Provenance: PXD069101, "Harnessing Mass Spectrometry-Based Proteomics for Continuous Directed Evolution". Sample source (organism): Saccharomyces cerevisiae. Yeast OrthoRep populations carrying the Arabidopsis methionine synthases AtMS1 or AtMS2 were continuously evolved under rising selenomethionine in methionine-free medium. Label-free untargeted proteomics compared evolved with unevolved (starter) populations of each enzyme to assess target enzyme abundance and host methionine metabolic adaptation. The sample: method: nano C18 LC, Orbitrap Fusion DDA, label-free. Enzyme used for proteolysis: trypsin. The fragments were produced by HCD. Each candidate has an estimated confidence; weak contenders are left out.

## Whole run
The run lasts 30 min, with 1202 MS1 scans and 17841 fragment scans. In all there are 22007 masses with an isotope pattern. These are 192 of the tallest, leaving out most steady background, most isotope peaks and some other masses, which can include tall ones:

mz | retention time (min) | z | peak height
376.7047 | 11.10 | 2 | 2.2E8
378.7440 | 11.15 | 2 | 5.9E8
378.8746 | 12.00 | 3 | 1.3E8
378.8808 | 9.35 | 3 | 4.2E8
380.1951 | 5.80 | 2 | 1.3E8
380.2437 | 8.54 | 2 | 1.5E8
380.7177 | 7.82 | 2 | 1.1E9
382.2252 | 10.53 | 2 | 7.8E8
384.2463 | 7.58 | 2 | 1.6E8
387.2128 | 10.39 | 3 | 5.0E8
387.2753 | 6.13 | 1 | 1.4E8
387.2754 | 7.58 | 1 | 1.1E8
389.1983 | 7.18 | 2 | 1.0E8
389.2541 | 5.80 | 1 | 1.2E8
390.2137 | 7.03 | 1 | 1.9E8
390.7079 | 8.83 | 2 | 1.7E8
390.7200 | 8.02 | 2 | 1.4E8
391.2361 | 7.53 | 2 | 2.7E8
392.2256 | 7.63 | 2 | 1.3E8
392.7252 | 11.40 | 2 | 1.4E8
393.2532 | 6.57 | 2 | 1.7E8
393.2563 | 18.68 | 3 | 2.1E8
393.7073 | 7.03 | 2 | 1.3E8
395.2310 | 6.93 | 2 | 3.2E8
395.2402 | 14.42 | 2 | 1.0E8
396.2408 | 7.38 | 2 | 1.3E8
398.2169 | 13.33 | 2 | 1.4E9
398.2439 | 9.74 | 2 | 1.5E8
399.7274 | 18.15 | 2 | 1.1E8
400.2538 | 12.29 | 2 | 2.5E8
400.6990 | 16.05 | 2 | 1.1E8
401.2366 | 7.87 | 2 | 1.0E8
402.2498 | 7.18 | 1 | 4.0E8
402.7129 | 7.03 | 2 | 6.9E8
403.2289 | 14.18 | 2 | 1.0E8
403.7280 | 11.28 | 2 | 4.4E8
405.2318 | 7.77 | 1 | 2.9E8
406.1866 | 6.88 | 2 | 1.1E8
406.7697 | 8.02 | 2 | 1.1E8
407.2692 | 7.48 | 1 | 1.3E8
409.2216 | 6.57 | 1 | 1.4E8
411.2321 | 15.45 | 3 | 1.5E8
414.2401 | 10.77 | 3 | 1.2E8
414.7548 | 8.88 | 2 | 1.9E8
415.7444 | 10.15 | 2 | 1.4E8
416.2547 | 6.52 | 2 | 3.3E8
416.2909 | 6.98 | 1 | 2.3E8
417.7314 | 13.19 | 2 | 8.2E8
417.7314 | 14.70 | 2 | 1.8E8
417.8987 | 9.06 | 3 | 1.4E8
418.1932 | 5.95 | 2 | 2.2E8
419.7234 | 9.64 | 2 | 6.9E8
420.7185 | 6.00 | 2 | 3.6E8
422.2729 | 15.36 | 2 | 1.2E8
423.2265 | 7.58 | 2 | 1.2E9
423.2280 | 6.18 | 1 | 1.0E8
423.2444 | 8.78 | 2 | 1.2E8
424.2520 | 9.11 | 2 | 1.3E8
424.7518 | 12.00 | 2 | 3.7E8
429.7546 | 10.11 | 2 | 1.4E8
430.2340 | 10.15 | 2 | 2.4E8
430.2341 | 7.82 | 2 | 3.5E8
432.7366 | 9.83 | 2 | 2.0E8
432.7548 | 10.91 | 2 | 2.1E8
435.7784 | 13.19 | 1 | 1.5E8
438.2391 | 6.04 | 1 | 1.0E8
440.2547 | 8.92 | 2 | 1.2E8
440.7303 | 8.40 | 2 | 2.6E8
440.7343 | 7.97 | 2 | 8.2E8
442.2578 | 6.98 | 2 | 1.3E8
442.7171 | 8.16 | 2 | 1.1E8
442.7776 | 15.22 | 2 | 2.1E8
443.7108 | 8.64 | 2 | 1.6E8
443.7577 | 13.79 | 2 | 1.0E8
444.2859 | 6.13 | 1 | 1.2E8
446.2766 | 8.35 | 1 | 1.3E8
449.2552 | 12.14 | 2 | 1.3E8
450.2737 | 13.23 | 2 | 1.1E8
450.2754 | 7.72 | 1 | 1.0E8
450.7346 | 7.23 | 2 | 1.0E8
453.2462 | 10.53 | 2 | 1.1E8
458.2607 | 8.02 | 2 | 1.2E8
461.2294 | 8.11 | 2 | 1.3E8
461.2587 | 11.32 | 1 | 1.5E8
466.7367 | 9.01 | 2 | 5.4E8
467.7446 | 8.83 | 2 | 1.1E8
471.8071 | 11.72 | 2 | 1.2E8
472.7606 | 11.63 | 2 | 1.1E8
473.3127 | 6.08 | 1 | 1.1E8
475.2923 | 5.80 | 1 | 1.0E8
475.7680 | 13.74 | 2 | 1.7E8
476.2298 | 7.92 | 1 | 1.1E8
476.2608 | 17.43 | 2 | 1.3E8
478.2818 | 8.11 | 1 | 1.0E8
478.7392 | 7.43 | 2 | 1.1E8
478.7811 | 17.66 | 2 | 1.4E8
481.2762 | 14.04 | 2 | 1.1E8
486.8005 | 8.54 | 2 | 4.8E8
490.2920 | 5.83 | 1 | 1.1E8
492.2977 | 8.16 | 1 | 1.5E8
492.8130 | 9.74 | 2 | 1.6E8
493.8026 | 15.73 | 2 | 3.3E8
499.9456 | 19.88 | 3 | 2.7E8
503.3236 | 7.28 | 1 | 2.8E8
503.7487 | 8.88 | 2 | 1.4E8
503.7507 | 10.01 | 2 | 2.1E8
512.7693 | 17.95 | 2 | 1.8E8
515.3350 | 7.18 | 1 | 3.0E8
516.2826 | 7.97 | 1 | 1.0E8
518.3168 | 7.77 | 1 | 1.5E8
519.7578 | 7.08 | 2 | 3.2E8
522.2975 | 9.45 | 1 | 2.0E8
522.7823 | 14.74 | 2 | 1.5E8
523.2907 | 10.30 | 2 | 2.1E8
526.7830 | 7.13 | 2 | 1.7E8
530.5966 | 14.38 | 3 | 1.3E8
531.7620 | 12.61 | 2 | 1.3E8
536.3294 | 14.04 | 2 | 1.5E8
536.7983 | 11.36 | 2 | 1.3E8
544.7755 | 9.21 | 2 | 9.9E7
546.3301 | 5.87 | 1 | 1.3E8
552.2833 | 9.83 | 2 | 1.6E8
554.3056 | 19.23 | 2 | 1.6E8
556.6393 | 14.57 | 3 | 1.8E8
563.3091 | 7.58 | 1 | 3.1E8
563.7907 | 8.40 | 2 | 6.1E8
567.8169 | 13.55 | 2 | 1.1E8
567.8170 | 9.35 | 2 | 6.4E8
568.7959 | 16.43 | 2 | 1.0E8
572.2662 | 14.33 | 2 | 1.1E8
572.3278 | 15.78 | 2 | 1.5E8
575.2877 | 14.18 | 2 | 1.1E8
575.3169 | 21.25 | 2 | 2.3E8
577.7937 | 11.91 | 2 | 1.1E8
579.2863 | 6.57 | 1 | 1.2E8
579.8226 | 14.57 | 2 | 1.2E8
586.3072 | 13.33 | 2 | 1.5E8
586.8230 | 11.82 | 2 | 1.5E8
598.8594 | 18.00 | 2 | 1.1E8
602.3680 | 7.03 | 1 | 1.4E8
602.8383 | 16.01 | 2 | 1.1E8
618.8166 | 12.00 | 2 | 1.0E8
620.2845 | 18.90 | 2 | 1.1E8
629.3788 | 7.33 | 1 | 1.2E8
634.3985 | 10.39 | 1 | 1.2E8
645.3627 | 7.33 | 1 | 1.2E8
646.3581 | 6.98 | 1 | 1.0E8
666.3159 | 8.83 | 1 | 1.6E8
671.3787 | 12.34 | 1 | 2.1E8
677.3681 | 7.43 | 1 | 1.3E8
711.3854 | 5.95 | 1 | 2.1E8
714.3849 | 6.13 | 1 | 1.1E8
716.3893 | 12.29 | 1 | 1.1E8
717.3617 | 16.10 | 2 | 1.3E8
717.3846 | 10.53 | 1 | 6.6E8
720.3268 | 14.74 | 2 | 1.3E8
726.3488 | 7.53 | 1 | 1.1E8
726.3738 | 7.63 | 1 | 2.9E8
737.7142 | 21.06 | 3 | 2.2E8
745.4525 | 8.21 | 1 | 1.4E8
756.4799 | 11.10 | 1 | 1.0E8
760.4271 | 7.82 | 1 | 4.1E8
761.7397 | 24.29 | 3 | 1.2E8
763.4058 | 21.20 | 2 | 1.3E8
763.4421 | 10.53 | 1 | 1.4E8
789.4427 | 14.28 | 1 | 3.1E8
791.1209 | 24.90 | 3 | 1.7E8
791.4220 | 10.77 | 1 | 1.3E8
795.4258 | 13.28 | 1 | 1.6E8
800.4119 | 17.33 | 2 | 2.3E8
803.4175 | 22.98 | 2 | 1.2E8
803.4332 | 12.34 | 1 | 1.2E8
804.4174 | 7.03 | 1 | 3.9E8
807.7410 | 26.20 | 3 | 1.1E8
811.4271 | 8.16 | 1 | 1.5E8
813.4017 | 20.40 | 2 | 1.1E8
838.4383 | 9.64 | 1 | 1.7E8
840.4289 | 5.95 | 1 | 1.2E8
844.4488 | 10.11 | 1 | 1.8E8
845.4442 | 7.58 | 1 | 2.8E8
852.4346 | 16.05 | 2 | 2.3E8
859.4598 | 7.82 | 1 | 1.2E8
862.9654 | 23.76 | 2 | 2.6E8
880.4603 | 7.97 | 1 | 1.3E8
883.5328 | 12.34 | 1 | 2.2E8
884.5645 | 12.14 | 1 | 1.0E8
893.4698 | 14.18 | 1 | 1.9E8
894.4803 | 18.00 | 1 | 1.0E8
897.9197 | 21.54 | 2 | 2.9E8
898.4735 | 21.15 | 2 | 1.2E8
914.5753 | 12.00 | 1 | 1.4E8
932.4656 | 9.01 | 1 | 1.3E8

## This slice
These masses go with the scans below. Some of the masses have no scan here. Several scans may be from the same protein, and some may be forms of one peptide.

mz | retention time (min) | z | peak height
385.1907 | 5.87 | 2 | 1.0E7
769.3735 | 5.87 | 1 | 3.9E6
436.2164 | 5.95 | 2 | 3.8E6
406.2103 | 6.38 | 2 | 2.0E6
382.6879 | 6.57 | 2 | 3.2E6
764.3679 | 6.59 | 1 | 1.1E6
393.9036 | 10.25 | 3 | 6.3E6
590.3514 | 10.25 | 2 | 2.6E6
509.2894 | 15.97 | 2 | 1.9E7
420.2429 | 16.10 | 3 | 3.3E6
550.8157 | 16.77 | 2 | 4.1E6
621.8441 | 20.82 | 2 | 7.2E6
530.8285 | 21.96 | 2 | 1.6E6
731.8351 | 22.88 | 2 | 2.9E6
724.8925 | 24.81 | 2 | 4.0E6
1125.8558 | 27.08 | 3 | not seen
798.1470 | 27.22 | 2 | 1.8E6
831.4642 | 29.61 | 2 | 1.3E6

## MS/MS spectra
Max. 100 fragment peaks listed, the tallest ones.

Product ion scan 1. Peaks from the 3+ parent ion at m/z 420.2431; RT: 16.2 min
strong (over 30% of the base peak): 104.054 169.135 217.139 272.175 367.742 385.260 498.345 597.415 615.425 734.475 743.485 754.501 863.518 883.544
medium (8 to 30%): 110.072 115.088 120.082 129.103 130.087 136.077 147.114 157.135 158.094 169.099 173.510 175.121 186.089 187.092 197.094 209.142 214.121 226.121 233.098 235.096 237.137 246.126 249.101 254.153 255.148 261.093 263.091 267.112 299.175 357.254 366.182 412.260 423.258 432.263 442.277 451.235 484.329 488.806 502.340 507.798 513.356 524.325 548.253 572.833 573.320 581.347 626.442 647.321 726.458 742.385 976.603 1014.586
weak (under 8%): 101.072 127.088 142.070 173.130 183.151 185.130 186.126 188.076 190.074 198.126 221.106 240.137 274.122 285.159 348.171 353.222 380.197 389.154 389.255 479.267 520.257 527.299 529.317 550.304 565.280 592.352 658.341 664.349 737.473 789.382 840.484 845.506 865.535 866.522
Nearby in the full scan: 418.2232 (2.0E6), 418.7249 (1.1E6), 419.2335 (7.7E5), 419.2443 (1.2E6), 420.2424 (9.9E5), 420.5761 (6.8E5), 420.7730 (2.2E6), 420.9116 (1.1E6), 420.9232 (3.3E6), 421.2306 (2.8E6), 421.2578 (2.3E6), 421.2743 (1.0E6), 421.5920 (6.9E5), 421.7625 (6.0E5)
Possible sequences:
* IMMEQLRPLK (confidence 0.99)
Source protein: Protein GCN20 (GCN20, P43535)
Fragment matches:
immonium Q 101.072
immonium M 104.054
y1-H2O 129.103
y1-NH3 130.087
y1 147.114
a2 217.139
y3 357.254
y7^2 442.277
y8^2 507.798
y4 513.356
y9^2 573.320
y5 626.442
y6-NH3 737.473
y6 754.501
y7-H2O 865.535
y7-NH3 866.522
y7 883.544
y8 1014.586

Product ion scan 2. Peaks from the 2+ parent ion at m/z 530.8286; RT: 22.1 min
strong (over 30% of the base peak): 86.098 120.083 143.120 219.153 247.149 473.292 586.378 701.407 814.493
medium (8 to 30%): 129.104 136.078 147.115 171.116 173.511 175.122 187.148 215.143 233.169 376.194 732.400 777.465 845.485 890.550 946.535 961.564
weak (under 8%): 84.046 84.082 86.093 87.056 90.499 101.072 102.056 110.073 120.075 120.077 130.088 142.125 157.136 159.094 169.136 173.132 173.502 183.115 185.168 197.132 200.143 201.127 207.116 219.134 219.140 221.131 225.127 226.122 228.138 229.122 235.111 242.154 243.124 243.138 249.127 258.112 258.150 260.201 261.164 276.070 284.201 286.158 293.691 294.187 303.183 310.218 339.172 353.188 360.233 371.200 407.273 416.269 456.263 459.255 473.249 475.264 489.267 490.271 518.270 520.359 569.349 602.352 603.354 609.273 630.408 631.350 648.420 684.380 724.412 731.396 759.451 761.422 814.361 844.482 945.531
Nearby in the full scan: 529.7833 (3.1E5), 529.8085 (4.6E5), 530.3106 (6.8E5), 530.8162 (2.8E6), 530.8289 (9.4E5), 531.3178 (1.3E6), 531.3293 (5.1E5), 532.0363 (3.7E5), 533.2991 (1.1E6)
Possible sequences:
* AVIEQIFLK (confidence 0.99)
Source protein: Eukaryotic initiation factor 4F subunit p150 (TIF4631, P39935)
Fragment matches:
immonium E-H2O 84.046
immonium K-NH3 84.082
immonium L/I 86.098
immonium Q 101.072
immonium E 102.056
immonium F 120.083
y1-H2O 129.104
y1-NH3 130.088
a2 143.120
y1 147.115
b2 171.116
y2 260.201
b3 284.201
internal-IEQ-H2O 353.188
internal-IEQ 371.200
y3 407.273
internal-EQIF 518.270
y4 520.359
y5 648.420
y6-H2O 759.451
y6 777.465
y7 890.550

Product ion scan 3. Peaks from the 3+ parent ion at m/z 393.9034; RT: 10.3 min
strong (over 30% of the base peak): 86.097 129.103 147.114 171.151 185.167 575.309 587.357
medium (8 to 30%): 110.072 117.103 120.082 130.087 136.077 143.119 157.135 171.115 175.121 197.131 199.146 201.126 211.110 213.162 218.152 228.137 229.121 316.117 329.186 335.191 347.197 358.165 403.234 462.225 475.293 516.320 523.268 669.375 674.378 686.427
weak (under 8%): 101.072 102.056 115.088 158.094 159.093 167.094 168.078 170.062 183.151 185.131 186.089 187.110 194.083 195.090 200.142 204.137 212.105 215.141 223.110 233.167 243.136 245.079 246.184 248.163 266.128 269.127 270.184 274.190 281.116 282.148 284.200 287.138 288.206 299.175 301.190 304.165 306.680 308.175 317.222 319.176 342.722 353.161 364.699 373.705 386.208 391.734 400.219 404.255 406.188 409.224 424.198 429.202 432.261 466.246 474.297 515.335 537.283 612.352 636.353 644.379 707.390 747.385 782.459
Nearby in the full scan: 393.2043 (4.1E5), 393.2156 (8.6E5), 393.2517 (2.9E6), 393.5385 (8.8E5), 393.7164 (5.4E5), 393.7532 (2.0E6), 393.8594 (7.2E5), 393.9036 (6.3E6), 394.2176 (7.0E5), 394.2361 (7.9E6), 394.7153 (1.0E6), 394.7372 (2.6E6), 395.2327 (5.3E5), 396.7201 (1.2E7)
Possible sequences:
* VQGLIGHASAVK (confidence 0.99)
Source protein: Protein transport protein SEC23 (SEC23, P15303)
Fragment matches:
immonium L/I 86.097
immonium Q 101.072
immonium H 110.072
y1-H2O 129.103
y1-NH3 130.087
y1 147.114
a2 200.142
b2-NH3 211.110
b2 228.137
y2 246.184
internal-GHA 266.128
internal-GLI 284.200
internal-QGL 299.175
y6^2 306.680
internal-IGH 308.175
y3 317.222
internal-ASAV 329.186
y7^2 335.191
internal-GHAS 353.161
y8^2 391.734
y4 404.255
y5 475.293
y6 612.352
y7 669.375
y8 782.459

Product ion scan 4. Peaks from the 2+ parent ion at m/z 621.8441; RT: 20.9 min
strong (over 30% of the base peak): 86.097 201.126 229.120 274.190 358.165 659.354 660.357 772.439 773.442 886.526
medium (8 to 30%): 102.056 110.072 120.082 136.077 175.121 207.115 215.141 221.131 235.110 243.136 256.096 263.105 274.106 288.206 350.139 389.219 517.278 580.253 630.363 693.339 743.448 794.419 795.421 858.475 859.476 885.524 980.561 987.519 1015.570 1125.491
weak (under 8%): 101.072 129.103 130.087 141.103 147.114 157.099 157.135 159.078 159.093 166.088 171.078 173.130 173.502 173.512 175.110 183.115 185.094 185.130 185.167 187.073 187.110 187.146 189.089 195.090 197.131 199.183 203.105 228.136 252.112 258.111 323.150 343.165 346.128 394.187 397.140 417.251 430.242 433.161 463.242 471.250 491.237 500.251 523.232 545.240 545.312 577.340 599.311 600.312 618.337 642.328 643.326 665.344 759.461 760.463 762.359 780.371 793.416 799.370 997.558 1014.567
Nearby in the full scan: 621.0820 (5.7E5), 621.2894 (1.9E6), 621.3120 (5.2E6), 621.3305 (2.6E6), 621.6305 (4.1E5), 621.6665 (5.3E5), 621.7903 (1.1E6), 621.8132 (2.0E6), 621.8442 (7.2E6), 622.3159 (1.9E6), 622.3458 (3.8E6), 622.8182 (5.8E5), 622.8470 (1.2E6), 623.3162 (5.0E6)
Possible sequences:
* DLEIINQELR (confidence 0.99)
Source protein: Obg-like ATPase 1 (OLA1, P38219)
Fragment matches:
immonium L/I 86.097
immonium Q 101.072
immonium E 102.056
y1 175.121
a2 201.126
b2 229.120
y2 288.206
b3 358.165
y3 417.251
b4 471.250
y4 545.312
y5-NH3 642.328
y5 659.354
y6 772.439
y7 885.524
y8 1014.567

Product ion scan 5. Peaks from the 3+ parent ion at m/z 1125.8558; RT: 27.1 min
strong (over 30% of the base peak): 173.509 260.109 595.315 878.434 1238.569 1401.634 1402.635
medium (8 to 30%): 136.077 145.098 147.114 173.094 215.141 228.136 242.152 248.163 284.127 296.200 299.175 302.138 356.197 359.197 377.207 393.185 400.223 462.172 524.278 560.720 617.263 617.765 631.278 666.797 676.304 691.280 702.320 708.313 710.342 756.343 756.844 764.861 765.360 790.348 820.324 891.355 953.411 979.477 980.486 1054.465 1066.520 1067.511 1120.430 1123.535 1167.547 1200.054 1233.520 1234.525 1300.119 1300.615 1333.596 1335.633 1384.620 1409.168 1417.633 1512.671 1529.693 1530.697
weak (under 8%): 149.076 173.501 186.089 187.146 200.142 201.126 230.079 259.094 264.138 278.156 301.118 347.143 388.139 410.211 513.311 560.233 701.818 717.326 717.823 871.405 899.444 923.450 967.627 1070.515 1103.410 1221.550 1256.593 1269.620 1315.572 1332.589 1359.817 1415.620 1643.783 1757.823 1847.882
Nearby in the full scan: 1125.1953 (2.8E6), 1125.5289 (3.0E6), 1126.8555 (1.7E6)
Possible sequences: no reliable match

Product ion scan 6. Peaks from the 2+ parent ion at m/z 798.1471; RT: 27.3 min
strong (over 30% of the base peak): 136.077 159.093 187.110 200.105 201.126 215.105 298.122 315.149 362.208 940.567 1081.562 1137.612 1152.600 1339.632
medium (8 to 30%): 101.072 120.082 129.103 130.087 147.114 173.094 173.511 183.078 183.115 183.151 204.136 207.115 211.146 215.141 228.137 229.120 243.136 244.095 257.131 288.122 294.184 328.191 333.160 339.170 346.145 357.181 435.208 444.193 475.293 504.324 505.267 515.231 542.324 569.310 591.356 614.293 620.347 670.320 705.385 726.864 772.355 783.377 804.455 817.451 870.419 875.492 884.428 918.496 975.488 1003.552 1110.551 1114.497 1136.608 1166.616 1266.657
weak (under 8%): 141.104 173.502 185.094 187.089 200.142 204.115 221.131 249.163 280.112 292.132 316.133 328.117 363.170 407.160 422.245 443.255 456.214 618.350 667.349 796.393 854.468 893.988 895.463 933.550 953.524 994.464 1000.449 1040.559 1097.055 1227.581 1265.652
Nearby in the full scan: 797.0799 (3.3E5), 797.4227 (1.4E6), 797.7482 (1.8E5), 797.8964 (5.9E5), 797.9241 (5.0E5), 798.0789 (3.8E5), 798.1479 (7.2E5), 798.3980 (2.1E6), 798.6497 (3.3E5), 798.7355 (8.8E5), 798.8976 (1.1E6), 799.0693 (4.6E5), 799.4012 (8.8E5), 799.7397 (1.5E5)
Possible sequences: unassigned

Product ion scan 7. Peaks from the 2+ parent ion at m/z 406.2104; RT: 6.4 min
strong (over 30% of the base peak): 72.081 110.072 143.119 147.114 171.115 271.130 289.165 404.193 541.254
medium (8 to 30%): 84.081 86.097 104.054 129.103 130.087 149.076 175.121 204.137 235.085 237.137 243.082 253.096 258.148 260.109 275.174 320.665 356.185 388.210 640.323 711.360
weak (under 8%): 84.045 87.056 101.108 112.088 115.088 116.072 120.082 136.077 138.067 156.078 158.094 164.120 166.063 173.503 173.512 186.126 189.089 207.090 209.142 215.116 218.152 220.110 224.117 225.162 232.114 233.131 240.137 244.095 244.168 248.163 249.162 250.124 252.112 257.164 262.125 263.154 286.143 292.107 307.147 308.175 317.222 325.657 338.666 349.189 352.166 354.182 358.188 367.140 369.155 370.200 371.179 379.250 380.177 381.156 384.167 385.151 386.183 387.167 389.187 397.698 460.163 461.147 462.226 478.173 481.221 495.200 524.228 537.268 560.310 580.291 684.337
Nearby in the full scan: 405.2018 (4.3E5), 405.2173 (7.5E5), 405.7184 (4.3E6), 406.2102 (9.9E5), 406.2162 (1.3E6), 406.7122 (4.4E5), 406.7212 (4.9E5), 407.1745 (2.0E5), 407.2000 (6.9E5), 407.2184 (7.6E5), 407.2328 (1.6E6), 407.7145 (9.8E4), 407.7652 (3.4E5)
Possible sequences:
* NHGADIGK (confidence 0.95)
Source protein: Threonine dehydratase, mitochondrial (ILV1, P00927)
Fragment matches:
immonium K-NH3 84.081
immonium L/I 86.097
a1 87.056
immonium K 101.108
immonium H 110.072
y1-H2O 129.103
y1-NH3 130.087
y1 147.114
y2-H2O 186.126
y2 204.137
a2 224.117
b2-NH3 235.085
b2 252.112
b3-NH3 292.107
y3 317.222
y7^2 349.189
precursor-NH3^2 397.698
b5-NH3 478.173
b5 495.200
y6 560.310

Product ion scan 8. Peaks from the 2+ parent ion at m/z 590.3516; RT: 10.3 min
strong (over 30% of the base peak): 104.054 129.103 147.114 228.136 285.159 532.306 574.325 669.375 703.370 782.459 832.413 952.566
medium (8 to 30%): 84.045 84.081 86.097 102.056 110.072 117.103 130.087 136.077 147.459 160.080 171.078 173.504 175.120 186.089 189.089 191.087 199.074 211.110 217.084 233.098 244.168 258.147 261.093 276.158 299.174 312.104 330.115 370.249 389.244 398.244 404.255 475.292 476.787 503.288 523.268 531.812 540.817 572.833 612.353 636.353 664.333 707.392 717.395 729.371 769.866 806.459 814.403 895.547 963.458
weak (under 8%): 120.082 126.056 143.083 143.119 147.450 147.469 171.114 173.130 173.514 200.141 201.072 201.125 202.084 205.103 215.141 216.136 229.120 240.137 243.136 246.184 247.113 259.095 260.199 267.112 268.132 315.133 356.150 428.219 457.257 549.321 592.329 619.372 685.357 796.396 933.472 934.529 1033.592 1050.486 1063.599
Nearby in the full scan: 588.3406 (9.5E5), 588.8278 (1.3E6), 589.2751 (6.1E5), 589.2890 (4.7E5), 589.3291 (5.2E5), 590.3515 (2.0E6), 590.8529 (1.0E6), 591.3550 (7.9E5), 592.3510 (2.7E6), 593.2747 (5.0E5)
The same neutral mass as scan 3, in a different charge state and at about the same time. The peaks in common include that scan's b2, y1, y2, y4, y5, y6, y7 and y8.
Possible sequences:
* VQGLIGHASAVK (confidence 0.99)
Source protein: Protein transport protein SEC23 (SEC23, P15303)
Fragment matches:
immonium Q-NH3 84.045
immonium K-NH3 84.081
immonium L/I 86.097
immonium H 110.072
y1-H2O 129.103
y1-NH3 130.087
y1 147.114
a2 200.141
b2-NH3 211.110
b2 228.136
internal-SAV-H2O 240.137
y2 246.184
internal-SAV 258.147
b3-NH3 268.132
b3 285.159
internal-QGL 299.174
a4 370.249
b4 398.244
y4 404.255
y5 475.292
y10^2 476.787
y11-H2O^2 531.812
y11-NH3^2 532.306
y11^2 540.817
y6 612.353
y7 669.375
y8 782.459
y9 895.547
y10 952.566
b11 1033.592
y11-NH3 1063.599

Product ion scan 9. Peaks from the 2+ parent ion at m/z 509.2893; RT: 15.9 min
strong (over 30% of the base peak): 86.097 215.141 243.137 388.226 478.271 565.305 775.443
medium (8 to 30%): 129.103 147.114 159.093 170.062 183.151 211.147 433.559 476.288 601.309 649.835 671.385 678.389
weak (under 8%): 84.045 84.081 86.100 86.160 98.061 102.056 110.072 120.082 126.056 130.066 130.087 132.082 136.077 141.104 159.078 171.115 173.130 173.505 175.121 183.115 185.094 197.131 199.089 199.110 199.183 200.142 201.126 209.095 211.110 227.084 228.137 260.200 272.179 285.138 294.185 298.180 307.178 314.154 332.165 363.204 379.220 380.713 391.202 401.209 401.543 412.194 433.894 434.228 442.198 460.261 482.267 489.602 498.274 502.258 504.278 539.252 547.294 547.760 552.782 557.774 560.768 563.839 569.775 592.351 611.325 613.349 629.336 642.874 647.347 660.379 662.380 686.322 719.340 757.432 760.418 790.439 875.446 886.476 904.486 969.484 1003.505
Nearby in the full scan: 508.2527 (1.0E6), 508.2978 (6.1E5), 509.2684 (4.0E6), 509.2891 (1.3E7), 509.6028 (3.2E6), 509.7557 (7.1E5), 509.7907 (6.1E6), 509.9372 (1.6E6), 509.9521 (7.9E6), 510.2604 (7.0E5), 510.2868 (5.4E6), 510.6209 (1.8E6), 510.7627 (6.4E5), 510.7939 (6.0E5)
Possible sequences:
* IEPLSPSFK (confidence 0.99)
Source protein: Carboxypeptidase S (CPS1, P27614)
Fragment matches:
immonium E-H2O 84.045
immonium K-NH3 84.081
immonium L/I 86.097
immonium E 102.056
immonium F 120.082
y1-H2O 129.103
y1-NH3 130.087
y1 147.114
internal-LS-CO 173.130
internal-LS-H2O 183.115
internal-PL-CO 183.151
internal-SP 185.094
internal-LS 201.126
internal-PL 211.147
a2 215.141
b2 243.137
y2 294.185
internal-PLS 298.180
internal-PSF-H2O 314.154
internal-PSF 332.165
y3-H2O 363.204
y7-H2O^2 379.220
y7^2 388.226
y4-H2O 460.261
y4 478.271
internal-PLSPS 482.267
y5-H2O 547.294
y5 565.305
internal-PLSPSF 629.336
y6-H2O 660.379
y6 678.389
y7-H2O 757.432
y7 775.443
y8-H2O 886.476
y8 904.486
Another precursor seems to contribute: INPPTGADFHITSR [z=3] - y1 175.121, b2 228.137, y4 476.288, y5 613.349, y6 760.418, y7 875.446, y9 1003.505

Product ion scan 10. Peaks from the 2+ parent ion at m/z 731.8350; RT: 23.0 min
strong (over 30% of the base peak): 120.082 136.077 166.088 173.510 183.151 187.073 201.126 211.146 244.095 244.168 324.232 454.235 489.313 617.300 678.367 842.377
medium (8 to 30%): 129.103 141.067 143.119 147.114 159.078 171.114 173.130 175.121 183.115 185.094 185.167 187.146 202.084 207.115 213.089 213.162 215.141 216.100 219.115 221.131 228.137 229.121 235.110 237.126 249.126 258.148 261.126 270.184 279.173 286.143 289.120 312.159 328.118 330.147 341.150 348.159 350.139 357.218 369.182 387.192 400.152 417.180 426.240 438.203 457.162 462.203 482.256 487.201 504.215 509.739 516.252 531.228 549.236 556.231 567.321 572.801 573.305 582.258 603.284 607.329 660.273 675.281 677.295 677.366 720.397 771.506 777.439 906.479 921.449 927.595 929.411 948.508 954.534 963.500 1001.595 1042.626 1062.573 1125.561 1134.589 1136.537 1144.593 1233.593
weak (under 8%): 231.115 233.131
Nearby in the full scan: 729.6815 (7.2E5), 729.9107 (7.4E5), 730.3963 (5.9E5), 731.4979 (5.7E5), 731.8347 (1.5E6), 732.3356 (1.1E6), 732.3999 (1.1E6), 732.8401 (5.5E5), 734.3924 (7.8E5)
Possible sequences:
* GEVTFSPYSNSGAF (confidence 0.99)
Source protein: Secreted protein CSS1 (CSS1, P40442) (or a close relative)
Fragment matches:
immonium F 120.082
immonium Y 136.077
a2 159.078
y1 166.088
b2 187.073
internal-SGA 216.100
y2-H2O 219.115
y2 237.126
a3 258.148
b3 286.143
internal-SNS 289.120
internal-NSGA 330.147
internal-SPY 348.159
b4-H2O 369.182
b4 387.192
internal-PYSN 462.203
b5-H2O 516.252
internal-PYSNS 549.236
y6 582.258
b6-H2O 603.284
y8 842.377
y9 929.411

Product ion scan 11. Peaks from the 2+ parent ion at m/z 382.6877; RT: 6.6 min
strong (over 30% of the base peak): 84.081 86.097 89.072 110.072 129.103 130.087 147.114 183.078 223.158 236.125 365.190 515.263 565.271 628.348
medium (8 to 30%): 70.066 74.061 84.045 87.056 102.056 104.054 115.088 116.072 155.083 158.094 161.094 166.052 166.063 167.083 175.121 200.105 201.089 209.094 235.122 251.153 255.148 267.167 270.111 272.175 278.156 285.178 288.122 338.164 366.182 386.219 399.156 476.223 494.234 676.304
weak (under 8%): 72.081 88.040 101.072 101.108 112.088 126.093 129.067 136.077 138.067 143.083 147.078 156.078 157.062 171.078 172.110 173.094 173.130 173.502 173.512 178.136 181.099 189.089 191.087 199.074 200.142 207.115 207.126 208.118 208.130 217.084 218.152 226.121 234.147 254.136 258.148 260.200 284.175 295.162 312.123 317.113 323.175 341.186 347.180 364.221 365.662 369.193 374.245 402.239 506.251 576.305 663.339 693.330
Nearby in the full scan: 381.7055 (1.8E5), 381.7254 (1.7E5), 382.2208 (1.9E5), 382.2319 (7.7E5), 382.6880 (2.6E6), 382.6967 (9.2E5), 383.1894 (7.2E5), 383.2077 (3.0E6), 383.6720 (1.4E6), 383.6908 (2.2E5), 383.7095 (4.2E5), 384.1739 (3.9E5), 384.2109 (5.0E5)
Possible sequences:
* AQAESMK (confidence 0.99)
Source protein: Small ribosomal subunit protein uS3 (RPS3, P05750)
Fragment matches:
immonium E-H2O 84.045
immonium K-NH3 84.081
immonium Q 101.072
immonium K 101.108
immonium E 102.056
immonium M 104.054
y1-H2O 129.103
y1-NH3 130.087
y1 147.114
a2 172.110
b2-NH3 183.078
b2 200.105
internal-AES-H2O 270.111
y2 278.156
internal-AES 288.122
y6-H2O^2 338.164
y3-H2O 347.180
y3 365.190
y4-H2O 476.223
y4 494.234
y5 565.271
y6-NH3 676.304
y6 693.330

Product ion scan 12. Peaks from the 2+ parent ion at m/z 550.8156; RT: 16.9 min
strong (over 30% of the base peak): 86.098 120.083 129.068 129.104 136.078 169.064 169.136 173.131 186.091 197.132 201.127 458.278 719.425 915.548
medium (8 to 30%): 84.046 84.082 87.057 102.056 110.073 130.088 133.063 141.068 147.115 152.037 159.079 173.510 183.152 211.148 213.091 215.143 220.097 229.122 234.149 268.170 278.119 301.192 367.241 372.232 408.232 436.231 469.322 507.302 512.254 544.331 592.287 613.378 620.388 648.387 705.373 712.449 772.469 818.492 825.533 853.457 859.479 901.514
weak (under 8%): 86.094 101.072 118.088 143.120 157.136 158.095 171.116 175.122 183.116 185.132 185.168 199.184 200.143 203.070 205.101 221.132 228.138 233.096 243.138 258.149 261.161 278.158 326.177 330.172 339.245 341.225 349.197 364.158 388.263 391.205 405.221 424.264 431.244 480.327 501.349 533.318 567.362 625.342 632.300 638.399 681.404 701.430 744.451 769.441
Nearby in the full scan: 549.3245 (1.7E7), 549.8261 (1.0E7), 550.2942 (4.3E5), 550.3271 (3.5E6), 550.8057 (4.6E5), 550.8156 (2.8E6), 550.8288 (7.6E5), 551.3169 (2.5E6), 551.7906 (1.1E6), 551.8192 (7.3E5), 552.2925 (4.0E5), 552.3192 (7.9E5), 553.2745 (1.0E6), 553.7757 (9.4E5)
Possible sequences:
* GQPVAVLSAMK (confidence 0.99)
Source protein: Pyruvate carboxylase 1 (PYC1, P11154)
Fragment matches:
immonium Q-NH3 84.046
immonium K-NH3 84.082
immonium L/I 86.098
immonium Q 101.072
y1-H2O 129.104
y1-NH3 130.088
y1 147.115
a2 158.095
b2-NH3 169.064
b2 186.091
internal-PVA 268.170
y2 278.158
y3 349.197
internal-PVAV 367.241
y4 436.231
y9^2 458.278
internal-PVAVL 480.327
internal-PVAVLS 567.362
y6 648.387
y7 719.425
y8 818.492
y9 915.548

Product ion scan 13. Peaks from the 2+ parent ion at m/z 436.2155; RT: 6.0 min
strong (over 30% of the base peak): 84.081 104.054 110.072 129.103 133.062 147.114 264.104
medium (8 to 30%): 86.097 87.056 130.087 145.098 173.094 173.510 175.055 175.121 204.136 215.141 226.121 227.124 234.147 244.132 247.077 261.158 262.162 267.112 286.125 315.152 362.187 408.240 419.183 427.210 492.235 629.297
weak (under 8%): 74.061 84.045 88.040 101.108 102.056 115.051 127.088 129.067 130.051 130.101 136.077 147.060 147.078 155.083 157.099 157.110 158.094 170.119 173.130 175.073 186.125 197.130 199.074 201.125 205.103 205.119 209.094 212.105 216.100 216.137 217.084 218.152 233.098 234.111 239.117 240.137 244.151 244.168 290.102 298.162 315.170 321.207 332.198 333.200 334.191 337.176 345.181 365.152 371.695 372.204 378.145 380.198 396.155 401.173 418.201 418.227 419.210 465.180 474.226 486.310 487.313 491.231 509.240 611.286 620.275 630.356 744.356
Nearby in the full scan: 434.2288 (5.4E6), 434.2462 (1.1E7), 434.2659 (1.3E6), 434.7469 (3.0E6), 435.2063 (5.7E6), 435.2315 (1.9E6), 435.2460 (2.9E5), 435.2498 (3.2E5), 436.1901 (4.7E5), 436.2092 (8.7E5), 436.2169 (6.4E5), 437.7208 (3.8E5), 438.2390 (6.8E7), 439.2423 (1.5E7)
Possible sequences:
* EIHEESK (confidence 0.99)
Source protein: Long-chain-fatty-acid--CoA ligase 1 (FAA1, P30624)
Fragment matches:
immonium E-H2O 84.045
immonium K-NH3 84.081
immonium L/I 86.097
immonium K 101.108
a1 102.056
immonium H 110.072
y1-H2O 129.103
y1-NH3 130.087
y1 147.114
a2 215.141
y2-H2O 216.137
y2 234.147
y5^2 315.152
y3-H2O 345.181
b3-H2O 362.187
y6^2 371.695
internal-HEE-H2O 378.145
b3 380.198
internal-HEE 396.155
precursor-H2O^2 427.210
y4-H2O 474.226
b4-H2O 491.231
y4 492.235
b4 509.240
y5-H2O 611.286
b5-H2O 620.275
y5 629.297

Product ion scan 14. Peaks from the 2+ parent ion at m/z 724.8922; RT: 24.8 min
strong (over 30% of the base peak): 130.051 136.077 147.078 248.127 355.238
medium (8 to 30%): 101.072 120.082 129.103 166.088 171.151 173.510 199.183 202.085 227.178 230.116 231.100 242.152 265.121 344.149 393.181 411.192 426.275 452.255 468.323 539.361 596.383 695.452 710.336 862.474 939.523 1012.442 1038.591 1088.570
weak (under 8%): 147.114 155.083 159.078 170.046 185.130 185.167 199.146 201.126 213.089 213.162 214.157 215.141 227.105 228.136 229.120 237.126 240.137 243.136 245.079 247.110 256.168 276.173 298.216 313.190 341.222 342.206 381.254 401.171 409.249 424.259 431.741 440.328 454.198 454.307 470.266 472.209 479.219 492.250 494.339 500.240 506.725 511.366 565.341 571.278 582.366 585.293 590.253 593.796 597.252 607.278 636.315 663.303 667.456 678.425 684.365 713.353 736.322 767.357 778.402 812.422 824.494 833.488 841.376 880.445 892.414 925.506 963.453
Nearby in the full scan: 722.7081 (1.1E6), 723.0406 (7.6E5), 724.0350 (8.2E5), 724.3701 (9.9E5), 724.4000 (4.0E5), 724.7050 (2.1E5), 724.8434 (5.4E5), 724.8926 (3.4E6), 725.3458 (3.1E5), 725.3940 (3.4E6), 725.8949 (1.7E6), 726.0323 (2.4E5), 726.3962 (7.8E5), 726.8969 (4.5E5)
Possible sequences:
* LLQLAGVEDVYTQ (confidence 0.99)
Source protein: Small ribosomal subunit protein uS5 (RPS2, P25443)
Fragment matches:
immonium Q 101.072
y1-NH3 130.051
immonium Y 136.077
y1 147.078
internal-LA 185.130
a2 199.183
internal-VE-CO 201.126
internal-LQ-CO 214.157
b2 227.178
internal-AGV 228.136
internal-VE 229.120
y2-H2O 230.116
y2-NH3 231.100
internal-YT-CO 237.126
internal-LQ 242.152
internal-ED 245.079
internal-YT-H2O 247.110
y2 248.127
internal-YT 265.121
internal-QLA 313.190
internal-LAGV 341.222
internal-VED 344.149
b3 355.238
y3-H2O 393.181
internal-GVED 401.171
y3 411.192
internal-LQLA 426.275
a4 440.328
b4 468.323
internal-DVYT 479.219
y4-H2O 492.250
a5 511.366
b5 539.361
b6 596.383
y5-H2O 607.278
a7 667.456
b7-NH3 678.425
b7 695.452
y6-H2O 736.322
b8 824.494
y8-H2O 892.414
b9 939.523
y9-H2O 963.453
b10 1038.591

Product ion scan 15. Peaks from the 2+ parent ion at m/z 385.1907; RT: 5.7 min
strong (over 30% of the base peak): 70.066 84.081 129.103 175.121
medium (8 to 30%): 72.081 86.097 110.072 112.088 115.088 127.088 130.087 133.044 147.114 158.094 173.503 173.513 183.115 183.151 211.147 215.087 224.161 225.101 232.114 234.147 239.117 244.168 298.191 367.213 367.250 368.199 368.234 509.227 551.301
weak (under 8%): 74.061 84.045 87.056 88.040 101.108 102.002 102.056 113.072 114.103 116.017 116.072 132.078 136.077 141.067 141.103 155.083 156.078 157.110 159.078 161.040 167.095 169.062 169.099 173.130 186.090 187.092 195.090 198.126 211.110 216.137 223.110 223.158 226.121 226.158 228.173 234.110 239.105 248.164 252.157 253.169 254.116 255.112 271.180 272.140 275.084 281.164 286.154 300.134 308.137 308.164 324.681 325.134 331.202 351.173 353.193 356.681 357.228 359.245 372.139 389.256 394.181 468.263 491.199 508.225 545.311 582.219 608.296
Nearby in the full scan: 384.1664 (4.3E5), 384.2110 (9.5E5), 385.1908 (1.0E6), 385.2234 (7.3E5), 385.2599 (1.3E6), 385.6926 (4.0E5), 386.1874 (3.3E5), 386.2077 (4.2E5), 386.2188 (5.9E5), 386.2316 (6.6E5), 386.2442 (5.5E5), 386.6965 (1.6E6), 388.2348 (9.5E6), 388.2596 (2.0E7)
Possible sequences:
* GPM[Oxidation]HSPK (confidence 0.99)
Source protein: Carboxypeptidase S (CPS1, P27614)
Fragment matches:
immonium P 70.066
immonium K-NH3 84.081
immonium K 101.108
immonium H 110.072
a2 127.088
y1-H2O 129.103
y1-NH3 130.087
y1 147.114
b2 155.083
y4-NH3^2 226.121
y2-H2O 226.158
y2 244.168
y6-CH4SO^2 324.681
y3 331.202
precursor-CH4SO^2 353.193
y6^2 356.681
y4 468.263
y5-CH4SO 551.301

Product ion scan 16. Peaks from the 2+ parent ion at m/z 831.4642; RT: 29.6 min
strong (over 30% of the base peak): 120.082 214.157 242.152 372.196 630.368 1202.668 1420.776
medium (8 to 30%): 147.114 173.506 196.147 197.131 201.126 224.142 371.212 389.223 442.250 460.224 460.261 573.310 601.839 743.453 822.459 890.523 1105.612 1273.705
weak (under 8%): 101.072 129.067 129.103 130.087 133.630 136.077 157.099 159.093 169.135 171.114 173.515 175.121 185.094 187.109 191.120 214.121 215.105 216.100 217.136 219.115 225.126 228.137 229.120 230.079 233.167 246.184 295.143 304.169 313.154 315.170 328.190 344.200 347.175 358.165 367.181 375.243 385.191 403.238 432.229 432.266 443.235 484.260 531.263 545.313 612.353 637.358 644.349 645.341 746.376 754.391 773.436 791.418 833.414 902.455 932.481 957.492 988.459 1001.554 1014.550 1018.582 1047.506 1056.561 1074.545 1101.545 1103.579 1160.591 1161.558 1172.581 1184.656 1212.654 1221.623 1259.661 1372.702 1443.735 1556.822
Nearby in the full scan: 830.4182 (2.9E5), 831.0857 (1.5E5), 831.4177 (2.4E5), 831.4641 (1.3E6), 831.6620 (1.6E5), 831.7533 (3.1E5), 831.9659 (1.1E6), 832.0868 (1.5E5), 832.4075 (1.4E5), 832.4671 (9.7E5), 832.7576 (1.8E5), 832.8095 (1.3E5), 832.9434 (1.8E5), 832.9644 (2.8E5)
Possible sequences:
* QIFAPSQFLPTWVK (confidence 0.50)
* QLFAPSQFLPTWVK (confidence 0.50)
I/L variants: identical fragment masses.
Source protein: Transposon Ty1-ER2 Gag-Pol polyprotein (TY1B-ER2, Q03619) (or a close relative)
Fragment matches under the best match:
a1 101.072
immonium F 120.082
y1-H2O 129.103
y1-NH3 130.087
y1 147.114
internal-PS-CO 157.099
immonium W 159.093
internal-PS 185.094
internal-FA-CO 191.120
a2 214.157
internal-SQ 216.100
internal-FA 219.115
b2-H2O 224.142
b2-NH3 225.126
b2 242.152
y2 246.184
internal-PSQ-H2O 295.143
internal-PSQ 313.154
internal-PTW-H2O 367.181
b3-H2O 371.212
b3-NH3 372.196
internal-PTW 385.191
b3 389.223
y3 432.266
b4-H2O 442.250
b4-NH3 443.235
internal-PSQF 460.224
b4 460.261
internal-PTWV 484.260
internal-PSQFL 573.310
y10^2 601.839
y5-H2O 612.353
y5 630.368
y11^2 637.358
b6 644.349
y6 743.453
b7-H2O 754.391
precursor-H2O^2 822.459
y7 890.523
b8-NH3 902.455
y8-NH3 1001.554
b9-H2O 1014.550
y8 1018.582
y9 1105.612
y10-H2O 1184.656
y10 1202.668
b11-H2O 1212.654
y11 1273.705
y12 1420.776

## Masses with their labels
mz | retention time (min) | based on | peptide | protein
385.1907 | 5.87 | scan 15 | GPM[Oxidation]HSPK | CPS1
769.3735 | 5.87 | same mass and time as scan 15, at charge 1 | GPM[Oxidation]HSPK | CPS1
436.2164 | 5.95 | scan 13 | EIHEESK | FAA1
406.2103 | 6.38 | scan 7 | NHGADIGK | ILV1
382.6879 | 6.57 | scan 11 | AQAESMK | RPS3
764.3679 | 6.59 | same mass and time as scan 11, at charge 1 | AQAESMK | RPS3
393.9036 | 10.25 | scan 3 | VQGLIGHASAVK | SEC23
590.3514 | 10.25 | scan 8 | VQGLIGHASAVK | SEC23
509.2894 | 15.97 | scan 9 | IEPLSPSFK | CPS1
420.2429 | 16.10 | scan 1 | IMMEQLRPLK | GCN20
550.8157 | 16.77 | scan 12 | GQPVAVLSAMK | PYC1
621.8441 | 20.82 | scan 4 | DLEIINQELR | OLA1
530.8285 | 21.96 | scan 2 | AVIEQIFLK | TIF4631
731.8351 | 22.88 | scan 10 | GEVTFSPYSNSGAF | CSS1 (or a close relative)
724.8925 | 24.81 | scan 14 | LLQLAGVEDVYTQ | RPS2
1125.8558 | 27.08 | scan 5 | unassigned | -
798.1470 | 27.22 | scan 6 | unassigned | -
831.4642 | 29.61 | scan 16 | QIFAPSQFLPTWVK (I or L uncertain) | TY1B-ER2 (or a close relative)

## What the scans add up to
- Scans 9 and 15: 2 peptides of Carboxypeptidase S (CPS1, P27614). These scans cover residues 56-62 and 66-74 of its 576 residues.